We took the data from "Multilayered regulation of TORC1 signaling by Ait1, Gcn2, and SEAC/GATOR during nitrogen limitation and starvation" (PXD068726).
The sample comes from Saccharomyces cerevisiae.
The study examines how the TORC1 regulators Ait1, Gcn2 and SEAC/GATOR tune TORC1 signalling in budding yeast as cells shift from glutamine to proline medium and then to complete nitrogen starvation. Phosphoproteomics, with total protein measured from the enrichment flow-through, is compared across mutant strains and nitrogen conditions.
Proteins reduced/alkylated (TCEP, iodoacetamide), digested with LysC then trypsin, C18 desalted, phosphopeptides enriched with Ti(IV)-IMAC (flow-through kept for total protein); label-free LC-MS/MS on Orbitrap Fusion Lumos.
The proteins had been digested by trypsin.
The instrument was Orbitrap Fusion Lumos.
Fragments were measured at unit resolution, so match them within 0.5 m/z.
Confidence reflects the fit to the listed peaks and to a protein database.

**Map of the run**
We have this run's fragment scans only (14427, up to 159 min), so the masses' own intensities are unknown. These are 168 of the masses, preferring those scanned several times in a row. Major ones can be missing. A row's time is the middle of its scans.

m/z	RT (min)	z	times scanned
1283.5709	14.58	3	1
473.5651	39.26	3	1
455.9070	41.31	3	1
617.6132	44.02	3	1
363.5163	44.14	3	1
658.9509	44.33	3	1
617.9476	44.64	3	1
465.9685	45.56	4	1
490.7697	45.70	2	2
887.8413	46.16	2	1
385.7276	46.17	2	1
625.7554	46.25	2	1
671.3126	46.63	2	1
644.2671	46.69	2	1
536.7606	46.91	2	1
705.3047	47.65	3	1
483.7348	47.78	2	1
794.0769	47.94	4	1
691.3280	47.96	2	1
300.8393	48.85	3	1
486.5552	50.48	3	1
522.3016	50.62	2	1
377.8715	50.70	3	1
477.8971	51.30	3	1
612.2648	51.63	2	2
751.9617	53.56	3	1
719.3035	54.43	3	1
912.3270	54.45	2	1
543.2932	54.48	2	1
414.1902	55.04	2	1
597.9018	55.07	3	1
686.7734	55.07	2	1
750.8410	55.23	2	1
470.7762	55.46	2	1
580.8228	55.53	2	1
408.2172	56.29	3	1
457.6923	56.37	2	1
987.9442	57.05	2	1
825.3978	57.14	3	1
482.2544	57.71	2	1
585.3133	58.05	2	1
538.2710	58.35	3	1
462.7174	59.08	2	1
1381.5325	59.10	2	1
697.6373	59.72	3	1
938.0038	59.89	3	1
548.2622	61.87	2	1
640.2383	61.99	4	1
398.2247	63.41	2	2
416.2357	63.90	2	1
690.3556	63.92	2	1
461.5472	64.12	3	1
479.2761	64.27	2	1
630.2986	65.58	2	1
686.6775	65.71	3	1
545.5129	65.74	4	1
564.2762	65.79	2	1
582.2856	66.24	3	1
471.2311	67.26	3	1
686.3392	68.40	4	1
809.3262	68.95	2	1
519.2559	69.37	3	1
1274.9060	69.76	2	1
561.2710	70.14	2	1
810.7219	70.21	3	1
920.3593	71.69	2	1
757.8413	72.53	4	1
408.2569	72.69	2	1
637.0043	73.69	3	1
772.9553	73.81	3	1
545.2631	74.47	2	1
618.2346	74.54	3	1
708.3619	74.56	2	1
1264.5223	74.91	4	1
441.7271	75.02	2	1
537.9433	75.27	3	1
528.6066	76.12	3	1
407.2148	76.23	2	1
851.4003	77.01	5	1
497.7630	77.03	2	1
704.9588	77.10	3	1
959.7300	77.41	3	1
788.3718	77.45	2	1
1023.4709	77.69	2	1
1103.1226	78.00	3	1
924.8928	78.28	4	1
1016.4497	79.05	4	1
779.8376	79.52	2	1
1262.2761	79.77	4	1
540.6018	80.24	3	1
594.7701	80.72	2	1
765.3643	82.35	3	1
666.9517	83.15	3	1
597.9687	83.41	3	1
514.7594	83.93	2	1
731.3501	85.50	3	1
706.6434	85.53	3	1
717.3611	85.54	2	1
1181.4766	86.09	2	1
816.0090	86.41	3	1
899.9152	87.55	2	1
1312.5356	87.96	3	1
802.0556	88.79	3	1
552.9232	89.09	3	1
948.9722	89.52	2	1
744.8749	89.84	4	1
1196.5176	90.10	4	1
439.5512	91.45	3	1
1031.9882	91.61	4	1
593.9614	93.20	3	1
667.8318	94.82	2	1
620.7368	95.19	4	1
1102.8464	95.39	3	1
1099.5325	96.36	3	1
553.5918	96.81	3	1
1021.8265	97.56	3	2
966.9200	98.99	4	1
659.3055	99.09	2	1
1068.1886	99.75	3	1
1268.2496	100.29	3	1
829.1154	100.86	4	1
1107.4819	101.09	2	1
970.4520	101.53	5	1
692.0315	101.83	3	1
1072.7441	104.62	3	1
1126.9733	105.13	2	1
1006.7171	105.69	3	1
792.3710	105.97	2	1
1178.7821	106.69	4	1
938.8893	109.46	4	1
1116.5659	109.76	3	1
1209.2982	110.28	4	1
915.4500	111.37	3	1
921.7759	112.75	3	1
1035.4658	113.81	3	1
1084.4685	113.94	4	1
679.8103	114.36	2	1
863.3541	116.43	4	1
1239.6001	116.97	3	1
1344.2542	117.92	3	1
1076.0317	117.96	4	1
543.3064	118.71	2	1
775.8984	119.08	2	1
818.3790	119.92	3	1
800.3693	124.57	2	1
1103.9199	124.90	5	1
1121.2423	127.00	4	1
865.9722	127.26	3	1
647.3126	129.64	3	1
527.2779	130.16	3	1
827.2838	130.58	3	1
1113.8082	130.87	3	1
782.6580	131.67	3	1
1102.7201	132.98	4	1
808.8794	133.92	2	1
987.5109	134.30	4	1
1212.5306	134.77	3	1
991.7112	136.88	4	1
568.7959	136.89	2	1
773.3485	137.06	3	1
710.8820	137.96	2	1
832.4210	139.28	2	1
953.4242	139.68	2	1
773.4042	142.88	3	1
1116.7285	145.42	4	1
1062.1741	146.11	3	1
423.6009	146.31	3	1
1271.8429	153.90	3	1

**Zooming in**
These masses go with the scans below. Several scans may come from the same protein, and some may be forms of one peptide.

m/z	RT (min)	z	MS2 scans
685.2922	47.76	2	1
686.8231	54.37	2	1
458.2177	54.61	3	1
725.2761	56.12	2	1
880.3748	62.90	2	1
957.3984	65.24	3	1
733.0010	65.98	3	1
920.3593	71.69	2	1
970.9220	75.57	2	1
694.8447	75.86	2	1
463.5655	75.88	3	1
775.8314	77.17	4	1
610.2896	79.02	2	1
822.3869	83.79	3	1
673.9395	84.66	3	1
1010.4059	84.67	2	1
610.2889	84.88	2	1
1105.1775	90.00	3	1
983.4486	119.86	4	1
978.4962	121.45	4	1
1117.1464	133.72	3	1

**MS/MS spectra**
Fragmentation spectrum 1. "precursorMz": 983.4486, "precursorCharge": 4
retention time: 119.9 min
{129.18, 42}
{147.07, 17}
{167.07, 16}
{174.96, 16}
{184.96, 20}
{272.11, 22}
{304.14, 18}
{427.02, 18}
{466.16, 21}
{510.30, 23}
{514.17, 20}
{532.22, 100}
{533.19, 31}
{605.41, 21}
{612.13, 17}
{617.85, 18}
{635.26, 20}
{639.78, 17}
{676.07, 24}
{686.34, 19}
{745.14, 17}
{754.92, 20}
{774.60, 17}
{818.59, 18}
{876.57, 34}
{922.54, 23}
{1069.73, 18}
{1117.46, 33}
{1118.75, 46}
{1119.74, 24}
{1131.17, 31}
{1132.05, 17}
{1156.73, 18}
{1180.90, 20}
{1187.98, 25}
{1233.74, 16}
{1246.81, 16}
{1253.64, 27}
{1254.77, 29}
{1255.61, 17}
Plausible peptides:
* SSDSNDSNPSFSFSIPSKNT[+79.9663]PDASKPSFSFGVPNSSK | 30%
* SSDSNDSNPSFSFSIPS[+79.9663]KNTPDASKPSFSFGVPNSSK | 10%
* SSDSNDSNPSFSFS[+79.9663]IPSKNTPDASKPSFSFGVPNSSK | 10%
* SSDSNDSNPSFS[+79.9663]FSIPSKNTPDASKPSFSFGVPNSSK | 5%
These differ only in where the modification sits.
Protein: Nucleoporin NUP2 (NUP2, P32499), if the peptide is right
Annotation under the best match: y5 at 532.22, y1-18 at 129.18, y17^2 at 876.57, y5 M+1 at 533.19, y22-98^2 or y21^2 at 1131.17, y12 at 1253.64, y9 at 922.54, b3-18 at 272.11, y21^3 at 754.92, y3-17 at 304.14, y11 at 1156.73, y10 at 1069.73, y1 or a2 at 147.07, b2 at 174.96

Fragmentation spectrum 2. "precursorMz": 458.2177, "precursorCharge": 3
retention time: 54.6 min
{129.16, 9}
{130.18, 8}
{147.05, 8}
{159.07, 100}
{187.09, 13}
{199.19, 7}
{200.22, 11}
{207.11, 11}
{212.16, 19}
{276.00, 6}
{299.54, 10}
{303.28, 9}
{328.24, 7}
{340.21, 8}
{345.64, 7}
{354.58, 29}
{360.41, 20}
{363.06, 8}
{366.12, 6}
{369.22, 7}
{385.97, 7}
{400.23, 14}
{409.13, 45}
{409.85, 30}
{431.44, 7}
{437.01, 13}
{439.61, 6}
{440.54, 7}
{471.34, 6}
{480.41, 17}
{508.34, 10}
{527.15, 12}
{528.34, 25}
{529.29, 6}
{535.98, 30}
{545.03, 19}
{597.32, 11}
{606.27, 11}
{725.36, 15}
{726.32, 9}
Plausible peptides:
* SVESFQS[+79.9663]PQRK | 95%
Protein: Actin-regulating kinase PRK1 (PRK1, P40494)
Annotation: a2 at 159.07, b9^2 at 535.98, y4 at 528.34, y9-98^2 at 545.03, y8-98^2 at 480.41, y6-98 at 725.36, b2 at 187.09, y7-98^2 at 437.01, y5-98 at 597.32, y2 at 303.28, y1-18 at 129.16, y6-98 M+1 at 726.32, y1 at 147.05, y3 at 431.44

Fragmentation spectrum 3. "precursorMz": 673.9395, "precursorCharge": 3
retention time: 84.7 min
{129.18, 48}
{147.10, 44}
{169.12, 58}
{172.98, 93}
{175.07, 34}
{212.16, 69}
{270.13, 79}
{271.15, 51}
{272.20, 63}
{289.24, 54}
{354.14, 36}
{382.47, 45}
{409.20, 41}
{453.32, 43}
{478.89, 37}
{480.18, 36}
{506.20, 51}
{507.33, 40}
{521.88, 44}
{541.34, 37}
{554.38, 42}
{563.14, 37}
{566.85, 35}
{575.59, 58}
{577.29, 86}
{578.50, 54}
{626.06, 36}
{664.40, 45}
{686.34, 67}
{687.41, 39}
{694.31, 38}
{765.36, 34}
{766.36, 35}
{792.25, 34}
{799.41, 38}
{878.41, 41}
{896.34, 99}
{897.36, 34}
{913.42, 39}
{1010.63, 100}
Plausible peptides:
* S[+79.9663]LSSQS[+79.9663]FDNETSPAHPR | 40%
* SLS[+79.9663]SQS[+79.9663]FDNETSPAHPR | 15%
* SLSS[+79.9663]QS[+79.9663]FDNETSPAHPR | 15%
* S[+79.9663]LSS[+79.9663]QSFDNETSPAHPR | 10%
These differ only in where the modification sits.
Protein: Protein VHS2 (VHS2, P40463), if the peptide is right
Annotation under the best match: y5 at 577.29, b3-98 at 270.13, y2 at 272.20, y6 at 664.40, y3 at 409.20, y4 at 480.18, y1 at 175.07, y7 at 765.36

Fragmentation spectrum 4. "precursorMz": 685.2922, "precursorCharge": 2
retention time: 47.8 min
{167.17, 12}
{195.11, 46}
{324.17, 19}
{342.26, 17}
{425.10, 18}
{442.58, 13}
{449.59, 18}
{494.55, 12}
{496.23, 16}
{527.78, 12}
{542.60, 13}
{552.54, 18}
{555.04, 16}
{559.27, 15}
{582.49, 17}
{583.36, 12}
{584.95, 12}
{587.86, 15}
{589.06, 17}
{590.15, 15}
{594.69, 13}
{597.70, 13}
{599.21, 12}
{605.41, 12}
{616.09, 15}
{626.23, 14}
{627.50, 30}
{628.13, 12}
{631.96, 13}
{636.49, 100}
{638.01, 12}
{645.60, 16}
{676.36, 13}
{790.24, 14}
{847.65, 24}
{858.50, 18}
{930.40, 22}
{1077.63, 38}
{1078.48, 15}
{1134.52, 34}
Plausible peptides:
* HGFT[+79.9663]GNSVNNSR | 95%
Protein: Actin-regulating kinase PRK1 (PRK1, P40494)
Annotation: parent-98^2 at 636.49, b2 at 195.11, y10-98 at 1077.63, y11-98 at 1134.52, y8 at 847.65, y9-98 at 930.40, b3-18 at 324.17, b4-98 at 425.10, b3 at 342.26, y10-98 M+1 at 1078.48, y7 at 790.24, a2 at 167.17

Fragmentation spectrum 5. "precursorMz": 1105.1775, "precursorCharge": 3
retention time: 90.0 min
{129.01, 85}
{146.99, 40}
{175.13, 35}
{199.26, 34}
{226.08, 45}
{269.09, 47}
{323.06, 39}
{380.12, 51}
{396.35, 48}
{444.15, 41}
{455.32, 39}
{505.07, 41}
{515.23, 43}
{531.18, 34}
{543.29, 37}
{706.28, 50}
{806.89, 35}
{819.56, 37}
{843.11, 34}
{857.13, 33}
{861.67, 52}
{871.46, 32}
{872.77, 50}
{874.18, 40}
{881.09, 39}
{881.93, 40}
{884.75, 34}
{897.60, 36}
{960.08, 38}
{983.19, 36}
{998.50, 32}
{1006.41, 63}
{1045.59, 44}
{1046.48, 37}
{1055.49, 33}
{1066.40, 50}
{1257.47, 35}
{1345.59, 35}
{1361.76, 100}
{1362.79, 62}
Plausible peptides:
* EAS[+79.9663]QEDDNNNVEKPSSKPAFNLISNAGTEK | 80%
* EASQEDDNNNVEKPS[+79.9663]SKPAFNLISNAGTEK | 5%
* EASQEDDNNNVEKPSS[+79.9663]KPAFNLISNAGTEK | 5%
These differ only in where the modification sits.
Protein: Nucleoporin NUP2 (NUP2, P32499)
Annotation under the best match: y13 at 1361.76, y1-18 at 129.01, y13 M+1 at 1362.79, y7 at 706.28, y5 at 505.07, y1 at 146.99, y17^2 at 881.09, y8 at 819.56, y25^2 at 1345.59

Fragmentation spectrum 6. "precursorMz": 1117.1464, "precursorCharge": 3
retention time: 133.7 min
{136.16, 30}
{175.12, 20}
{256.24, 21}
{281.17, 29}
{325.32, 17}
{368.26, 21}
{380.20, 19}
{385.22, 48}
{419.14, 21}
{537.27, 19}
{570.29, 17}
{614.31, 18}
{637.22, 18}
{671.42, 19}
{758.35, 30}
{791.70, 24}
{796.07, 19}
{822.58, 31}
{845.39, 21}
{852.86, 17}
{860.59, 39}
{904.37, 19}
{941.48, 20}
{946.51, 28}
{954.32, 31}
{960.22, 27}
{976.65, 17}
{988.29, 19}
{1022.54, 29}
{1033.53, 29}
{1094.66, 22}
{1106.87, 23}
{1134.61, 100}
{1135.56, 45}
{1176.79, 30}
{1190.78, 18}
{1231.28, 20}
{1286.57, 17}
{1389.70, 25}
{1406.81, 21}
Plausible peptides:
* FYS[+79.9663]YADMLSDDNNNNVSNATSTSSTANPLR | 55%
* FYSYADMLS[+79.9663]DDNNNNVSNATSTSSTANPLR | 20%
* FYSY[+79.9663]ADMLSDDNNNNVSNATSTSSTANPLR | 5%
These differ only in where the modification sits.
Protein: Protein VHS2 (VHS2, P40463), if the peptide is right
Annotation under the best match: y11 at 1134.61, y3 at 385.22, y11 M+1 at 1135.56, imm(Y) at 136.16, y7 at 758.35, y10 at 1033.53, y9 at 946.51, y14-17 at 1389.70, y3-17 at 368.26, y8 at 845.39, y14 at 1406.81, y1 at 175.12, y6 at 671.42, b3-98 at 380.20, b5-98 at 614.31, b10^2 at 637.22, y5 at 570.29

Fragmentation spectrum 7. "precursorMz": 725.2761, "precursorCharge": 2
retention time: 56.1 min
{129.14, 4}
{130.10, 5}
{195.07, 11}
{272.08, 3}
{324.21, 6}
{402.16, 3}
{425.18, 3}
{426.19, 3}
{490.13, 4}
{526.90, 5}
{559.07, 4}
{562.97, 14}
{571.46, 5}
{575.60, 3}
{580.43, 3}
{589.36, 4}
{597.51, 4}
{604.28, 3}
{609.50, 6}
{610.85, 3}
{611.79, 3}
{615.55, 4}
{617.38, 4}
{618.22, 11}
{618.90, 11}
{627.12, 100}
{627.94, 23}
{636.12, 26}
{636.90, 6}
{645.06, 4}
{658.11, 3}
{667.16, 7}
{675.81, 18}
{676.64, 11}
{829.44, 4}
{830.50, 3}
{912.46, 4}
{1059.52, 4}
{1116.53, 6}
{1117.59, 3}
Plausible peptides:
* HGFT[+79.9663]GNS[+79.9663]VNNSR | 90%
* HGFT[+79.9663]GNSVNNS[+79.9663]R | 5%
These differ only in where the modification sits.
Protein: Actin-regulating kinase PRK1 (PRK1, P40494)
Annotation under the best match: b2 at 195.07, b3-18 at 324.21, y8-98 at 829.44, y4 at 490.13, y5 at 589.36, b4-98 at 425.18

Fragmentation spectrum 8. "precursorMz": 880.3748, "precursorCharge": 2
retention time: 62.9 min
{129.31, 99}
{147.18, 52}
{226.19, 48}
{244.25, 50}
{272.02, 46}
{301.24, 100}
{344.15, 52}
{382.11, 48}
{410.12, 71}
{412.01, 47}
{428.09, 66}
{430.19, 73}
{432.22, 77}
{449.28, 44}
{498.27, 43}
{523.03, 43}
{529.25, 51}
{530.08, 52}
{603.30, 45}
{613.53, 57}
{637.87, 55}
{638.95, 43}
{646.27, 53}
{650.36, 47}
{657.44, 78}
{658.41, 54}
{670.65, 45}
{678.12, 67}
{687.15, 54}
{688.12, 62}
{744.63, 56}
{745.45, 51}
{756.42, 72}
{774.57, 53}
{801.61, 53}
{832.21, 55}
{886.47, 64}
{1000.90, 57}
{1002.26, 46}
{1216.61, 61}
Plausible peptides:
* SSDSS[+79.9663]SEDEVKVEGPK | 30%
* SS[+79.9663]DSSSEDEVKVEGPK | 25%
* SSDS[+79.9663]SSEDEVKVEGPK | 20%
* S[+79.9663]SDSSSEDEVKVEGPK | 15%
These differ only in where the modification sits.
Protein: Nucleoporin NUP2 (NUP2, P32499)
Annotation under the best match: y3 at 301.24, y6 at 657.44, y4 at 430.19, y7 at 756.42, y11 at 1216.61, y1 at 147.18, y5 at 529.25, y2 at 244.25, y2-18 at 226.19

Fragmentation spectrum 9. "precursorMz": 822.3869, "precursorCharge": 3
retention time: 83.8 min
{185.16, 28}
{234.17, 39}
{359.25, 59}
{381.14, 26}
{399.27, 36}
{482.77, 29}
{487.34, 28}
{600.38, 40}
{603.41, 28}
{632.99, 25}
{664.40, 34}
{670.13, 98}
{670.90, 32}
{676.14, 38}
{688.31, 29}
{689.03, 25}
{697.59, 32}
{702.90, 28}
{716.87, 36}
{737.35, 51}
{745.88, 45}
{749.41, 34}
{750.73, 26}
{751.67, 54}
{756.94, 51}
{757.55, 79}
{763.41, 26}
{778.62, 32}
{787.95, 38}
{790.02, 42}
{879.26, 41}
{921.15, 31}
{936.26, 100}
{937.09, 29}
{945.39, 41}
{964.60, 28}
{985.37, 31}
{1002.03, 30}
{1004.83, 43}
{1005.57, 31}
Plausible peptides:
* NFHNLS[+79.9663]QRS[+79.9663]SAVNLHLQPSR | 40%
* NFHNLS[+79.9663]QRSS[+79.9663]AVNLHLQPSR | 40%
* NFHNLSQRS[+79.9663]S[+79.9663]AVNLHLQPSR | 10%
These differ only in where the modification sits.
Protein: Protein VHS2 (VHS2, P40463)
Annotation under the best match: y3 at 359.25, b12^2 at 751.67, y6 at 737.35, parent-98^3 at 790.02, y5 at 600.38, a2 at 234.17, b3 at 399.27, y8^2 at 482.77, y4 at 487.34, y8 at 964.60, b3-18 at 381.14

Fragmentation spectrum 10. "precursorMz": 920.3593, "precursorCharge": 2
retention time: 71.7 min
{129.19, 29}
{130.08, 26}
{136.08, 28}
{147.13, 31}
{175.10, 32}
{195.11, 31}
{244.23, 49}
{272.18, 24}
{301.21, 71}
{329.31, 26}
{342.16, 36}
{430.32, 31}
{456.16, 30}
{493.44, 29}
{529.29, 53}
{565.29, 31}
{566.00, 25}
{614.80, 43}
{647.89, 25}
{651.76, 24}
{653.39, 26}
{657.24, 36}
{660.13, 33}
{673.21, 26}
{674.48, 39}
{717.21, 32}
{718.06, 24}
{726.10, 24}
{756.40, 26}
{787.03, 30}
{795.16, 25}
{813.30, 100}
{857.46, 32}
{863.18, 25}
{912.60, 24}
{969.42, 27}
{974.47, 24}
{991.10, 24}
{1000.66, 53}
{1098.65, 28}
Plausible peptides:
* SSDS[+79.9663]S[+79.9663]SEDEVKVEGPK | 40%
* SS[+79.9663]DSS[+79.9663]SEDEVKVEGPK | 10%
* S[+79.9663]SDS[+79.9663]SSEDEVKVEGPK | 10%
* S[+79.9663]SDSS[+79.9663]SEDEVKVEGPK | 10%
These differ only in where the modification sits.
Protein: Nucleoporin NUP2 (NUP2, P32499), if the peptide is right
Annotation under the best match: y3 at 301.21, y9 at 1000.66, y5 at 529.29, y2 at 244.23, b12-98^2 or y6 at 657.24, b2 at 175.10, y10^2 at 565.29, y1 or a2 at 147.13, y4 at 430.32, y1-18 at 129.19, y7 at 756.40, b3-18 at 272.18

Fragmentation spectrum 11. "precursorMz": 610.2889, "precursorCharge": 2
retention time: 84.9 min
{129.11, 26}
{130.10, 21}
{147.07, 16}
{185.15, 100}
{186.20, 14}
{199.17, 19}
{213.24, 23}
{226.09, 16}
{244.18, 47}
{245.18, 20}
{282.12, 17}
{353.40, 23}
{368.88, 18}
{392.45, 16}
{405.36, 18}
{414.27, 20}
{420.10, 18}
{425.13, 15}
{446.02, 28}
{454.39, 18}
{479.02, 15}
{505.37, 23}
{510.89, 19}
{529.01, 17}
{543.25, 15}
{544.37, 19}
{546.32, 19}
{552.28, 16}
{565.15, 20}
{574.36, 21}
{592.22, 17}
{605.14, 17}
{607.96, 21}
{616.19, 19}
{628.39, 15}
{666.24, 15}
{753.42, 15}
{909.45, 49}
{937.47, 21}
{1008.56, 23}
Plausible peptides:
* LVS[+79.9663]SSTSSFPK | 70%
* LVSS[+79.9663]STSSFPK | 25%
These differ only in where the modification sits.
Protein: Actin-regulating kinase PRK1 (PRK1, P40494)
Annotation under the best match: a2 at 185.15, y9-98 at 909.45, y2 at 244.18, y1-18 at 129.11, b2 at 213.24, y10-98 at 1008.56, y5 at 565.15, b3-98 at 282.12, y1 at 147.07, y2-18 at 226.09, y6 at 666.24, y7 at 753.42

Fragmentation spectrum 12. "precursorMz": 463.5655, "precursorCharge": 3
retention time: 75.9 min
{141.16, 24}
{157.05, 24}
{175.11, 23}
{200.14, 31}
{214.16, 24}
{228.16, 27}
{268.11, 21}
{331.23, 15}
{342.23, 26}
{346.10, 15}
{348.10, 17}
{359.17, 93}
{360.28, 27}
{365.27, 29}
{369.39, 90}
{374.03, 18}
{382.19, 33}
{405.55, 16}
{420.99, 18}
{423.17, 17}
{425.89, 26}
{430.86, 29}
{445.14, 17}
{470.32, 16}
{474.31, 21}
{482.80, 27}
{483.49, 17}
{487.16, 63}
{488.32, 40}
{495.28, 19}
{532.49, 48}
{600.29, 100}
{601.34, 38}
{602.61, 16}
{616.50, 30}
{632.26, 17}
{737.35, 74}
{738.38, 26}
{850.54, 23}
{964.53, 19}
Plausible peptides:
* SS[+79.9663]AVNLHLQPSR | 55%
* S[+79.9663]SAVNLHLQPSR | 45%
These differ only in where the modification sits.
Protein: Protein VHS2 (VHS2, P40463)
Annotation under the best match: y5 at 600.29, y3 at 359.17, y6^2 at 369.39, y6 at 737.35, y4 at 487.16, y9^2 at 532.49, y5 M+1 at 601.34, parent-98^3 at 430.86, b3-98 at 228.16, y3 M+1 at 360.28, y8^2 at 482.80, y6 M+1 at 738.38, y7^2 at 425.89, y3-17 at 342.23, b2-98 or y1-18 at 157.05, y7 at 850.54, y1 at 175.11, y8 at 964.53, b7-98^2 at 346.10

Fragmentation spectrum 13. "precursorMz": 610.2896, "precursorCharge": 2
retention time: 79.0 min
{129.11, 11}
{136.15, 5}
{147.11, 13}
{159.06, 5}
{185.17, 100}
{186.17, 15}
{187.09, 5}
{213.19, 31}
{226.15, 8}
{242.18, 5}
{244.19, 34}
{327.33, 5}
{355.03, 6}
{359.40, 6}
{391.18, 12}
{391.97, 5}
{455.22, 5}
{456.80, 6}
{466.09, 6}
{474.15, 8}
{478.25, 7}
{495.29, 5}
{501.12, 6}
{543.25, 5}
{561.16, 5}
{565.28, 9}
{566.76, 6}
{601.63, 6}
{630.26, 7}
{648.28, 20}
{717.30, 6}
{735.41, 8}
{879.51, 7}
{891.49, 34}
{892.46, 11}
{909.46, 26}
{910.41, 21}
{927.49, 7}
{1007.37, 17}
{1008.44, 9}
Plausible peptides:
* LVSSST[+79.9663]SSFPK | 55%
* LVSSS[+79.9663]TSSFPK | 20%
* LVSSSTS[+79.9663]SFPK | 10%
* LVSS[+79.9663]STSSFPK | 10%
These differ only in where the modification sits.
Protein: Actin-regulating kinase PRK1 (PRK1, P40494)
Annotation under the best match: a2 at 185.17, y2 at 244.19, b2 at 213.19, y9-98 at 909.46, y6-98 at 648.28, y9 at 1007.37, y1 at 147.11, y3 at 391.18, y1-18 at 129.11, y5 at 565.28, y2-18 at 226.15, b5 at 474.15, y7-98 at 735.41, y4 at 478.25, y9-18^2 at 495.29, y9-98^2 at 455.22

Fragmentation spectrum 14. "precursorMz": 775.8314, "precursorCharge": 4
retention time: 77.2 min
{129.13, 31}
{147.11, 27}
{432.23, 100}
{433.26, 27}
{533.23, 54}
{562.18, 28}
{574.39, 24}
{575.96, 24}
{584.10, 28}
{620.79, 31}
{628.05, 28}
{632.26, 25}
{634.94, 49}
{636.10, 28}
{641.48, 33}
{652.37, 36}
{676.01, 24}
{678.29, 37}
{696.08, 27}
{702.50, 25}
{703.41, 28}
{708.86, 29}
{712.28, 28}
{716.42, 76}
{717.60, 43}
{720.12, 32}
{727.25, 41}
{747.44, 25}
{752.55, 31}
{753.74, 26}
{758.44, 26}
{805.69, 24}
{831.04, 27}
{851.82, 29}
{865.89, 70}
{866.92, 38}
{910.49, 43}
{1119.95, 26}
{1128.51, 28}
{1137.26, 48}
Plausible peptides:
* RVADAQIQRETYDS[+79.9663]NES[+79.9663]DDDVTPSTK | 75%
Protein: Nucleoporin NUP2 (NUP2, P32499), if the peptide is right
Annotation: y4 at 432.23, b12^2 at 716.42, b15-98^2 at 865.89, y5 at 533.23, b11^2 at 634.94, b6 at 641.48, a1 or y1-18 at 129.13, b17^3 at 708.86, b19-98^2 at 1128.51, y4 M+1 at 433.26, y1 at 147.11, b18^2 at 1119.95, y6 at 632.26, y7 at 747.44

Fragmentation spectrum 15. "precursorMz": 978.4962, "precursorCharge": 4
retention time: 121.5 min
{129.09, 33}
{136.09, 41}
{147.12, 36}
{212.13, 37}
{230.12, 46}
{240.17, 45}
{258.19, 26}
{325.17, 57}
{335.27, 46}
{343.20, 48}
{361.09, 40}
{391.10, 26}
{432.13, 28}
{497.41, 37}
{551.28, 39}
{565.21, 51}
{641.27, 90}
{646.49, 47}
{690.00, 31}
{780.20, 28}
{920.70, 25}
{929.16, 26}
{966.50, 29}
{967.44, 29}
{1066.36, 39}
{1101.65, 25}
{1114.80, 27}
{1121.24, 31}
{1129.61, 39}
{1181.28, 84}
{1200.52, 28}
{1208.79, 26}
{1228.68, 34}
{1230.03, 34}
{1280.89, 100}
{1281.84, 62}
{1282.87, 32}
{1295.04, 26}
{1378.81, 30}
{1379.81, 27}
Plausible peptides:
* VSAINRPNNYVDSETQTIDNMAVPNLKLS[+79.9663]PTITSK | 85%
Protein: Actin-regulating kinase PRK1 (PRK1, P40494)
Annotation: y12-98 at 1280.89, y31^3 at 1181.28, y12-98 M+1 at 1281.84, b10^2 at 565.21, y6 at 646.49, y3 at 335.27, a3 at 230.12, b3-18 at 240.17, imm(Y) at 136.09, b10 at 1129.61, y1 at 147.12, b11 at 1228.68, y1-18 at 129.09, y12^2 at 690.00, y12 at 1378.81, b9 at 966.50, b14^2 at 780.20, b3 at 258.19, b22-18^2 at 1208.79, a10 at 1101.65

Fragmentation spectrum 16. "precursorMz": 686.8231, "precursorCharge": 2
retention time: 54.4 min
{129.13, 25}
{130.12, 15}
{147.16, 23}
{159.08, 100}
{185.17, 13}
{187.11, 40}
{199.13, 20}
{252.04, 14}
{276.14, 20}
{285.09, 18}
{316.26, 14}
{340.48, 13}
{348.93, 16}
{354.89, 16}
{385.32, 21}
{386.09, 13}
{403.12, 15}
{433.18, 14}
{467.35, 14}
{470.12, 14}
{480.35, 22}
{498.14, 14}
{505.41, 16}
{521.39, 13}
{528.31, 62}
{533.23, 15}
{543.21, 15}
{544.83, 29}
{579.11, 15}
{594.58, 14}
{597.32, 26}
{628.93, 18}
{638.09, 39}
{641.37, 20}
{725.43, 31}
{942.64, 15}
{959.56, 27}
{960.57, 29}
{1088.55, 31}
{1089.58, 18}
The same neutral mass as scan 2, at another charge and at about the same time. The peaks in common include scan 2's b2, y1 and y4.
Plausible peptides:
* SVESFQS[+79.9663]PQRK | 99%
Protein: Actin-regulating kinase PRK1 (PRK1, P40494)
Annotation: a2 at 159.08, y4 at 528.31, b2 at 187.11, parent-98^2 at 638.09, y6-98 at 725.43, y9-98 at 1088.55, y9-98^2 at 544.83, y8-98 at 959.56, y5-98 at 597.32, y1-18 at 129.13, y1 at 147.16, y8-98^2 at 480.35, b4-18 at 385.32, y9-98 M+1 at 1089.58, y2-18 at 285.09, b4 at 403.12, y10-98^2 at 594.58, b3 at 316.26

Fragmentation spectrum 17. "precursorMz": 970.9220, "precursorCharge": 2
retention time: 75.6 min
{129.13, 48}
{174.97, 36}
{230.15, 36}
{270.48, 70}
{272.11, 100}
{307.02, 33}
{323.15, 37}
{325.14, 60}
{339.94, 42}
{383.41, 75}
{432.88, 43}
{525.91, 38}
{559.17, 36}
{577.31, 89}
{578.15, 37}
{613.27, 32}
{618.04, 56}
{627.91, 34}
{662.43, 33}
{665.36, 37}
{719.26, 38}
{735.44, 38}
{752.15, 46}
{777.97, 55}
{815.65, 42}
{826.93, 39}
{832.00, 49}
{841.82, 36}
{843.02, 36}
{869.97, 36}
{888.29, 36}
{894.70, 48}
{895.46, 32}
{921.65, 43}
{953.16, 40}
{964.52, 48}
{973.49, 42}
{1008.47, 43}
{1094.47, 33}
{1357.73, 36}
Plausible peptides:
* SLSSQS[+79.9663]FDNETSPAHPR isolated at M+1 | 25%
* S[+79.9663]LSSQSFDNETSPAHPR isolated at M+1 | 25%
* SLSS[+79.9663]QSFDNETSPAHPR isolated at M+1 | 20%
* SLS[+79.9663]SQSFDNETSPAHPR isolated at M+1 | 10%
These differ only in where the modification sits.
Protein: Protein VHS2 (VHS2, P40463)
Annotation under the best match: y2 at 272.11, y5 at 577.31, y14-98^2 at 777.97, y8 at 894.70, parent-98^2 at 921.65, y9 at 1008.47, y14^2 at 826.93, b7-98 or y12^2 at 719.26, y5 M+1 at 578.15, y1 at 174.97

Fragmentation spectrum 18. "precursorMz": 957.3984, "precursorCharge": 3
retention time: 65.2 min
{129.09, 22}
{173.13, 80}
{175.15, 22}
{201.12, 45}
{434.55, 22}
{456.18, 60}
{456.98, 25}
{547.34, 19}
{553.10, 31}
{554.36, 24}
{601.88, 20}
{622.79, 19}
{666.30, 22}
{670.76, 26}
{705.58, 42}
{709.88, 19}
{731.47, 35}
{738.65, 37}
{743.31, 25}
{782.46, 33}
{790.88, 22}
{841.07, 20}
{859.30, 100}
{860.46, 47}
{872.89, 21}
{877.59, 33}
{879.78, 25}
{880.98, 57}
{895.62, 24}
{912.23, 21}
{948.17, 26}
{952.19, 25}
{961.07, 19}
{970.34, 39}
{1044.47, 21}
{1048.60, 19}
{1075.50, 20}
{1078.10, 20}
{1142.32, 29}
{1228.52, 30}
Plausible peptides:
* SLSS[+79.9663]QSFDNETSPAHPRS[+79.9663]PNDHGSR | 20%
* SLS[+79.9663]SQSFDNETSPAHPRS[+79.9663]PNDHGSR | 20%
* SLSSQS[+79.9663]FDNETSPAHPRS[+79.9663]PNDHGSR | 15%
* SLSSQSFDNETS[+79.9663]PAHPRS[+79.9663]PNDHGSR | 15%
These differ only in where the modification sits.
Protein: Protein VHS2 (VHS2, P40463), if the peptide is right
Annotation under the best match: a2 at 173.13, y4 at 456.18, b2 at 201.12, y13-98^2 or y12^2 at 705.58, y17^2 at 970.34, y7 at 782.46, y4 M+1 at 456.98, y5-17 at 554.36, y1 at 175.15, b19-98^2 at 1044.47, y10^2 at 601.88

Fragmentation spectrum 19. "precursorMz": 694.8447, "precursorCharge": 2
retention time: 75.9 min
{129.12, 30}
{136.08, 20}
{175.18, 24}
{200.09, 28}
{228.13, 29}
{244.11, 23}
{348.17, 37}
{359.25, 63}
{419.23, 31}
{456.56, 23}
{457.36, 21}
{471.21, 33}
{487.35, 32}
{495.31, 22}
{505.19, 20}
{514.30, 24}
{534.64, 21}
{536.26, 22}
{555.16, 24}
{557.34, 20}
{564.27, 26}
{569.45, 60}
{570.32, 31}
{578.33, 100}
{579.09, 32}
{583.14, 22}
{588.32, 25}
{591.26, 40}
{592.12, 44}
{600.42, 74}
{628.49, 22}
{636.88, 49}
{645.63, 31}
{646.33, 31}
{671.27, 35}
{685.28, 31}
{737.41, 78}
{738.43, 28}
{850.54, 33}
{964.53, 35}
Plausible peptides:
* S[+79.9663]SAVNLHLQPSR | 60%
* SS[+79.9663]AVNLHLQPSR | 40%
These differ only in where the modification sits.
Protein: Protein VHS2 (VHS2, P40463)
Annotation under the best match: y6 at 737.41, y5 at 600.42, y3 at 359.25, y8 at 964.53, y7 at 850.54, y4 at 487.35, parent-98^2 at 646.33, b3-98 at 228.13, y6 M+1 at 738.43, b10^2 at 564.27, y1 at 175.18, y2-18 at 244.11

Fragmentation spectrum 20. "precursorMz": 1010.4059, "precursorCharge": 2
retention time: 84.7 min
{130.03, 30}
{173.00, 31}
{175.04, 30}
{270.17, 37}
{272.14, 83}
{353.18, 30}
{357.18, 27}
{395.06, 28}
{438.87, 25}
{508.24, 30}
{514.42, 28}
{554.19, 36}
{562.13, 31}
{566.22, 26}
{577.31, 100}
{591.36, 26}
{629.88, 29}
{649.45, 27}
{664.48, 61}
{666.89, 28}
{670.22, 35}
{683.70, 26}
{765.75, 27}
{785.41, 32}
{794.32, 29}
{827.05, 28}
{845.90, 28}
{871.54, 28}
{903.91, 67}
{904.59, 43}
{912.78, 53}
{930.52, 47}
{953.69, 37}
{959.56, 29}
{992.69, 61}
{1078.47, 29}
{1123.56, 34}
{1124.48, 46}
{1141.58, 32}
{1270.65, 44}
Plausible peptides:
* S[+79.9663]LSSQS[+79.9663]FDNETSPAHPR | 45%
* SLS[+79.9663]SQS[+79.9663]FDNETSPAHPR | 30%
* SLSS[+79.9663]QS[+79.9663]FDNETSPAHPR | 20%
These differ only in where the modification sits.
Protein: Protein VHS2 (VHS2, P40463)
Annotation under the best match: y5 at 577.31, y2 at 272.14, y6 at 664.48, y11 at 1270.65, b3-98 at 270.17, y10 at 1123.56, y10^2 at 562.13, y1 at 175.04, y14^2 at 827.05, b4-98 at 357.18, b5-17 at 566.22, y8-18^2 at 438.87

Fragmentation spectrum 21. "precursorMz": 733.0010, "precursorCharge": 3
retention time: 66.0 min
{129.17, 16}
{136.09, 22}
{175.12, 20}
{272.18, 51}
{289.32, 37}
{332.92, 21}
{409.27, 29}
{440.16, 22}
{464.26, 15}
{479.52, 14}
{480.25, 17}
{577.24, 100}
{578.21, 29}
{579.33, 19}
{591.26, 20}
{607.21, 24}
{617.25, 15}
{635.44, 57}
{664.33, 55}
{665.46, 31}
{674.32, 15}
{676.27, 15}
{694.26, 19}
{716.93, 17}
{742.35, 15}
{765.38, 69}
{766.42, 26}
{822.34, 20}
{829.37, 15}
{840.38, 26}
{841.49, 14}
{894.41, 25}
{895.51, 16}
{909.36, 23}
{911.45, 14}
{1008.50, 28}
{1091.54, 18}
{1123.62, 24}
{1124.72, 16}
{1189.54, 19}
Plausible peptides:
* TRS[+79.9663]LSSQSFDNETSPAHPR | 55%
* TRSLS[+79.9663]SQSFDNETSPAHPR | 20%
* T[+79.9663]RSLSSQSFDNETSPAHPR | 15%
* TRSLSS[+79.9663]QSFDNETSPAHPR | 5%
These differ only in where the modification sits.
Protein: Protein VHS2 (VHS2, P40463)
Annotation under the best match: y5 at 577.24, y7 at 765.38, y6 at 664.33, y2 at 272.18, y5^2 at 289.32, y6 M+1 at 665.46, y3 at 409.27, y5 M+1 at 578.21, y9 at 1008.50, y7 M+1 at 766.42, b7 at 840.38, y8 at 894.41, y10 at 1123.62, b5-18 at 607.21, b8-18 at 909.36, y6^2 at 332.92, b7-18 at 822.34, y1 at 175.12, b10 at 1189.54, b6-18 at 694.26, b10-98 at 1091.54, b12^2 at 716.93, y4 at 480.25, y10 M+1 at 1124.72, y8 M+1 at 895.51, b7-98 at 742.35, b8-98 at 829.37, b8^2 at 464.26, b7 M+1 at 841.49

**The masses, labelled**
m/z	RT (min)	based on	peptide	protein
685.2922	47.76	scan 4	HGFT[+79.9663]GNSVNNSR	PRK1
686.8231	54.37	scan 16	SVESFQS[+79.9663]PQRK	PRK1
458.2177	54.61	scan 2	SVESFQS[+79.9663]PQRK	PRK1
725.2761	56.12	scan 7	HGFT[+79.9663]GNS[+79.9663]VNNSR (site uncertain)	PRK1
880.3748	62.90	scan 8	SSDSS[+79.9663]SEDEVKVEGPK (site uncertain)	NUP2
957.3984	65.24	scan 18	SLSS[+79.9663]QSFDNETSPAHPRS[+79.9663]PNDHGSR (only a guess)	VHS2, if the peptide is right
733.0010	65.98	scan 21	TRS[+79.9663]LSSQSFDNETSPAHPR (site uncertain)	VHS2
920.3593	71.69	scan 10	SSDS[+79.9663]S[+79.9663]SEDEVKVEGPK (only a guess)	NUP2, if the peptide is right
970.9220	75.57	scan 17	SLSSQS[+79.9663]FDNETSPAHPR isolated at M+1 (site uncertain)	VHS2
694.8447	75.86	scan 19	S[+79.9663]SAVNLHLQPSR (site uncertain)	VHS2
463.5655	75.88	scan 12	SS[+79.9663]AVNLHLQPSR (site uncertain)	VHS2
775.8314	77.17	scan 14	RVADAQIQRETYDS[+79.9663]NES[+79.9663]DDDVTPSTK (uncertain)	NUP2, if the peptide is right
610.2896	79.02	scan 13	LVSSST[+79.9663]SSFPK (site uncertain)	PRK1
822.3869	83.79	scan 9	NFHNLS[+79.9663]QRS[+79.9663]SAVNLHLQPSR (site uncertain)	VHS2
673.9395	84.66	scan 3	S[+79.9663]LSSQS[+79.9663]FDNETSPAHPR (only a guess)	VHS2, if the peptide is right
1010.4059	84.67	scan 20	S[+79.9663]LSSQS[+79.9663]FDNETSPAHPR (site uncertain)	VHS2
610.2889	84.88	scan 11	LVS[+79.9663]SSTSSFPK (site uncertain)	PRK1
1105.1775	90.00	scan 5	EAS[+79.9663]QEDDNNNVEKPSSKPAFNLISNAGTEK (site uncertain)	NUP2
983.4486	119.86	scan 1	SSDSNDSNPSFSFSIPSKNT[+79.9663]PDASKPSFSFGVPNSSK (only a guess)	NUP2, if the peptide is right
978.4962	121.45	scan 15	VSAINRPNNYVDSETQTIDNMAVPNLKLS[+79.9663]PTITSK	PRK1
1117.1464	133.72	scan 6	FYS[+79.9663]YADMLSDDNNNNVSNATSTSSTANPLR (uncertain)	VHS2, if the peptide is right

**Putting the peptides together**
- Scans 2, 4, 7, 11, 13, 15 and 16: 4 peptides of Actin-regulating kinase PRK1 (PRK1, P40494). These scans cover residues 428-438, 456-490, 550-561 and 581-591 of its 810 residues.
- Scans 5 and 8: 2 peptides of Nucleoporin NUP2 (NUP2, P32499). These scans cover residues 160-175 and 397-426 of its 720 residues. Scans 1, 10 and 14 may belong here too.
- Scans 9, 12, 17, 19, 20 and 21: 4 peptides of Protein VHS2 (VHS2, P40463). These scans cover residues 79-98 and 170-188 of its 436 residues. Scans 3, 6 and 18 may belong here too.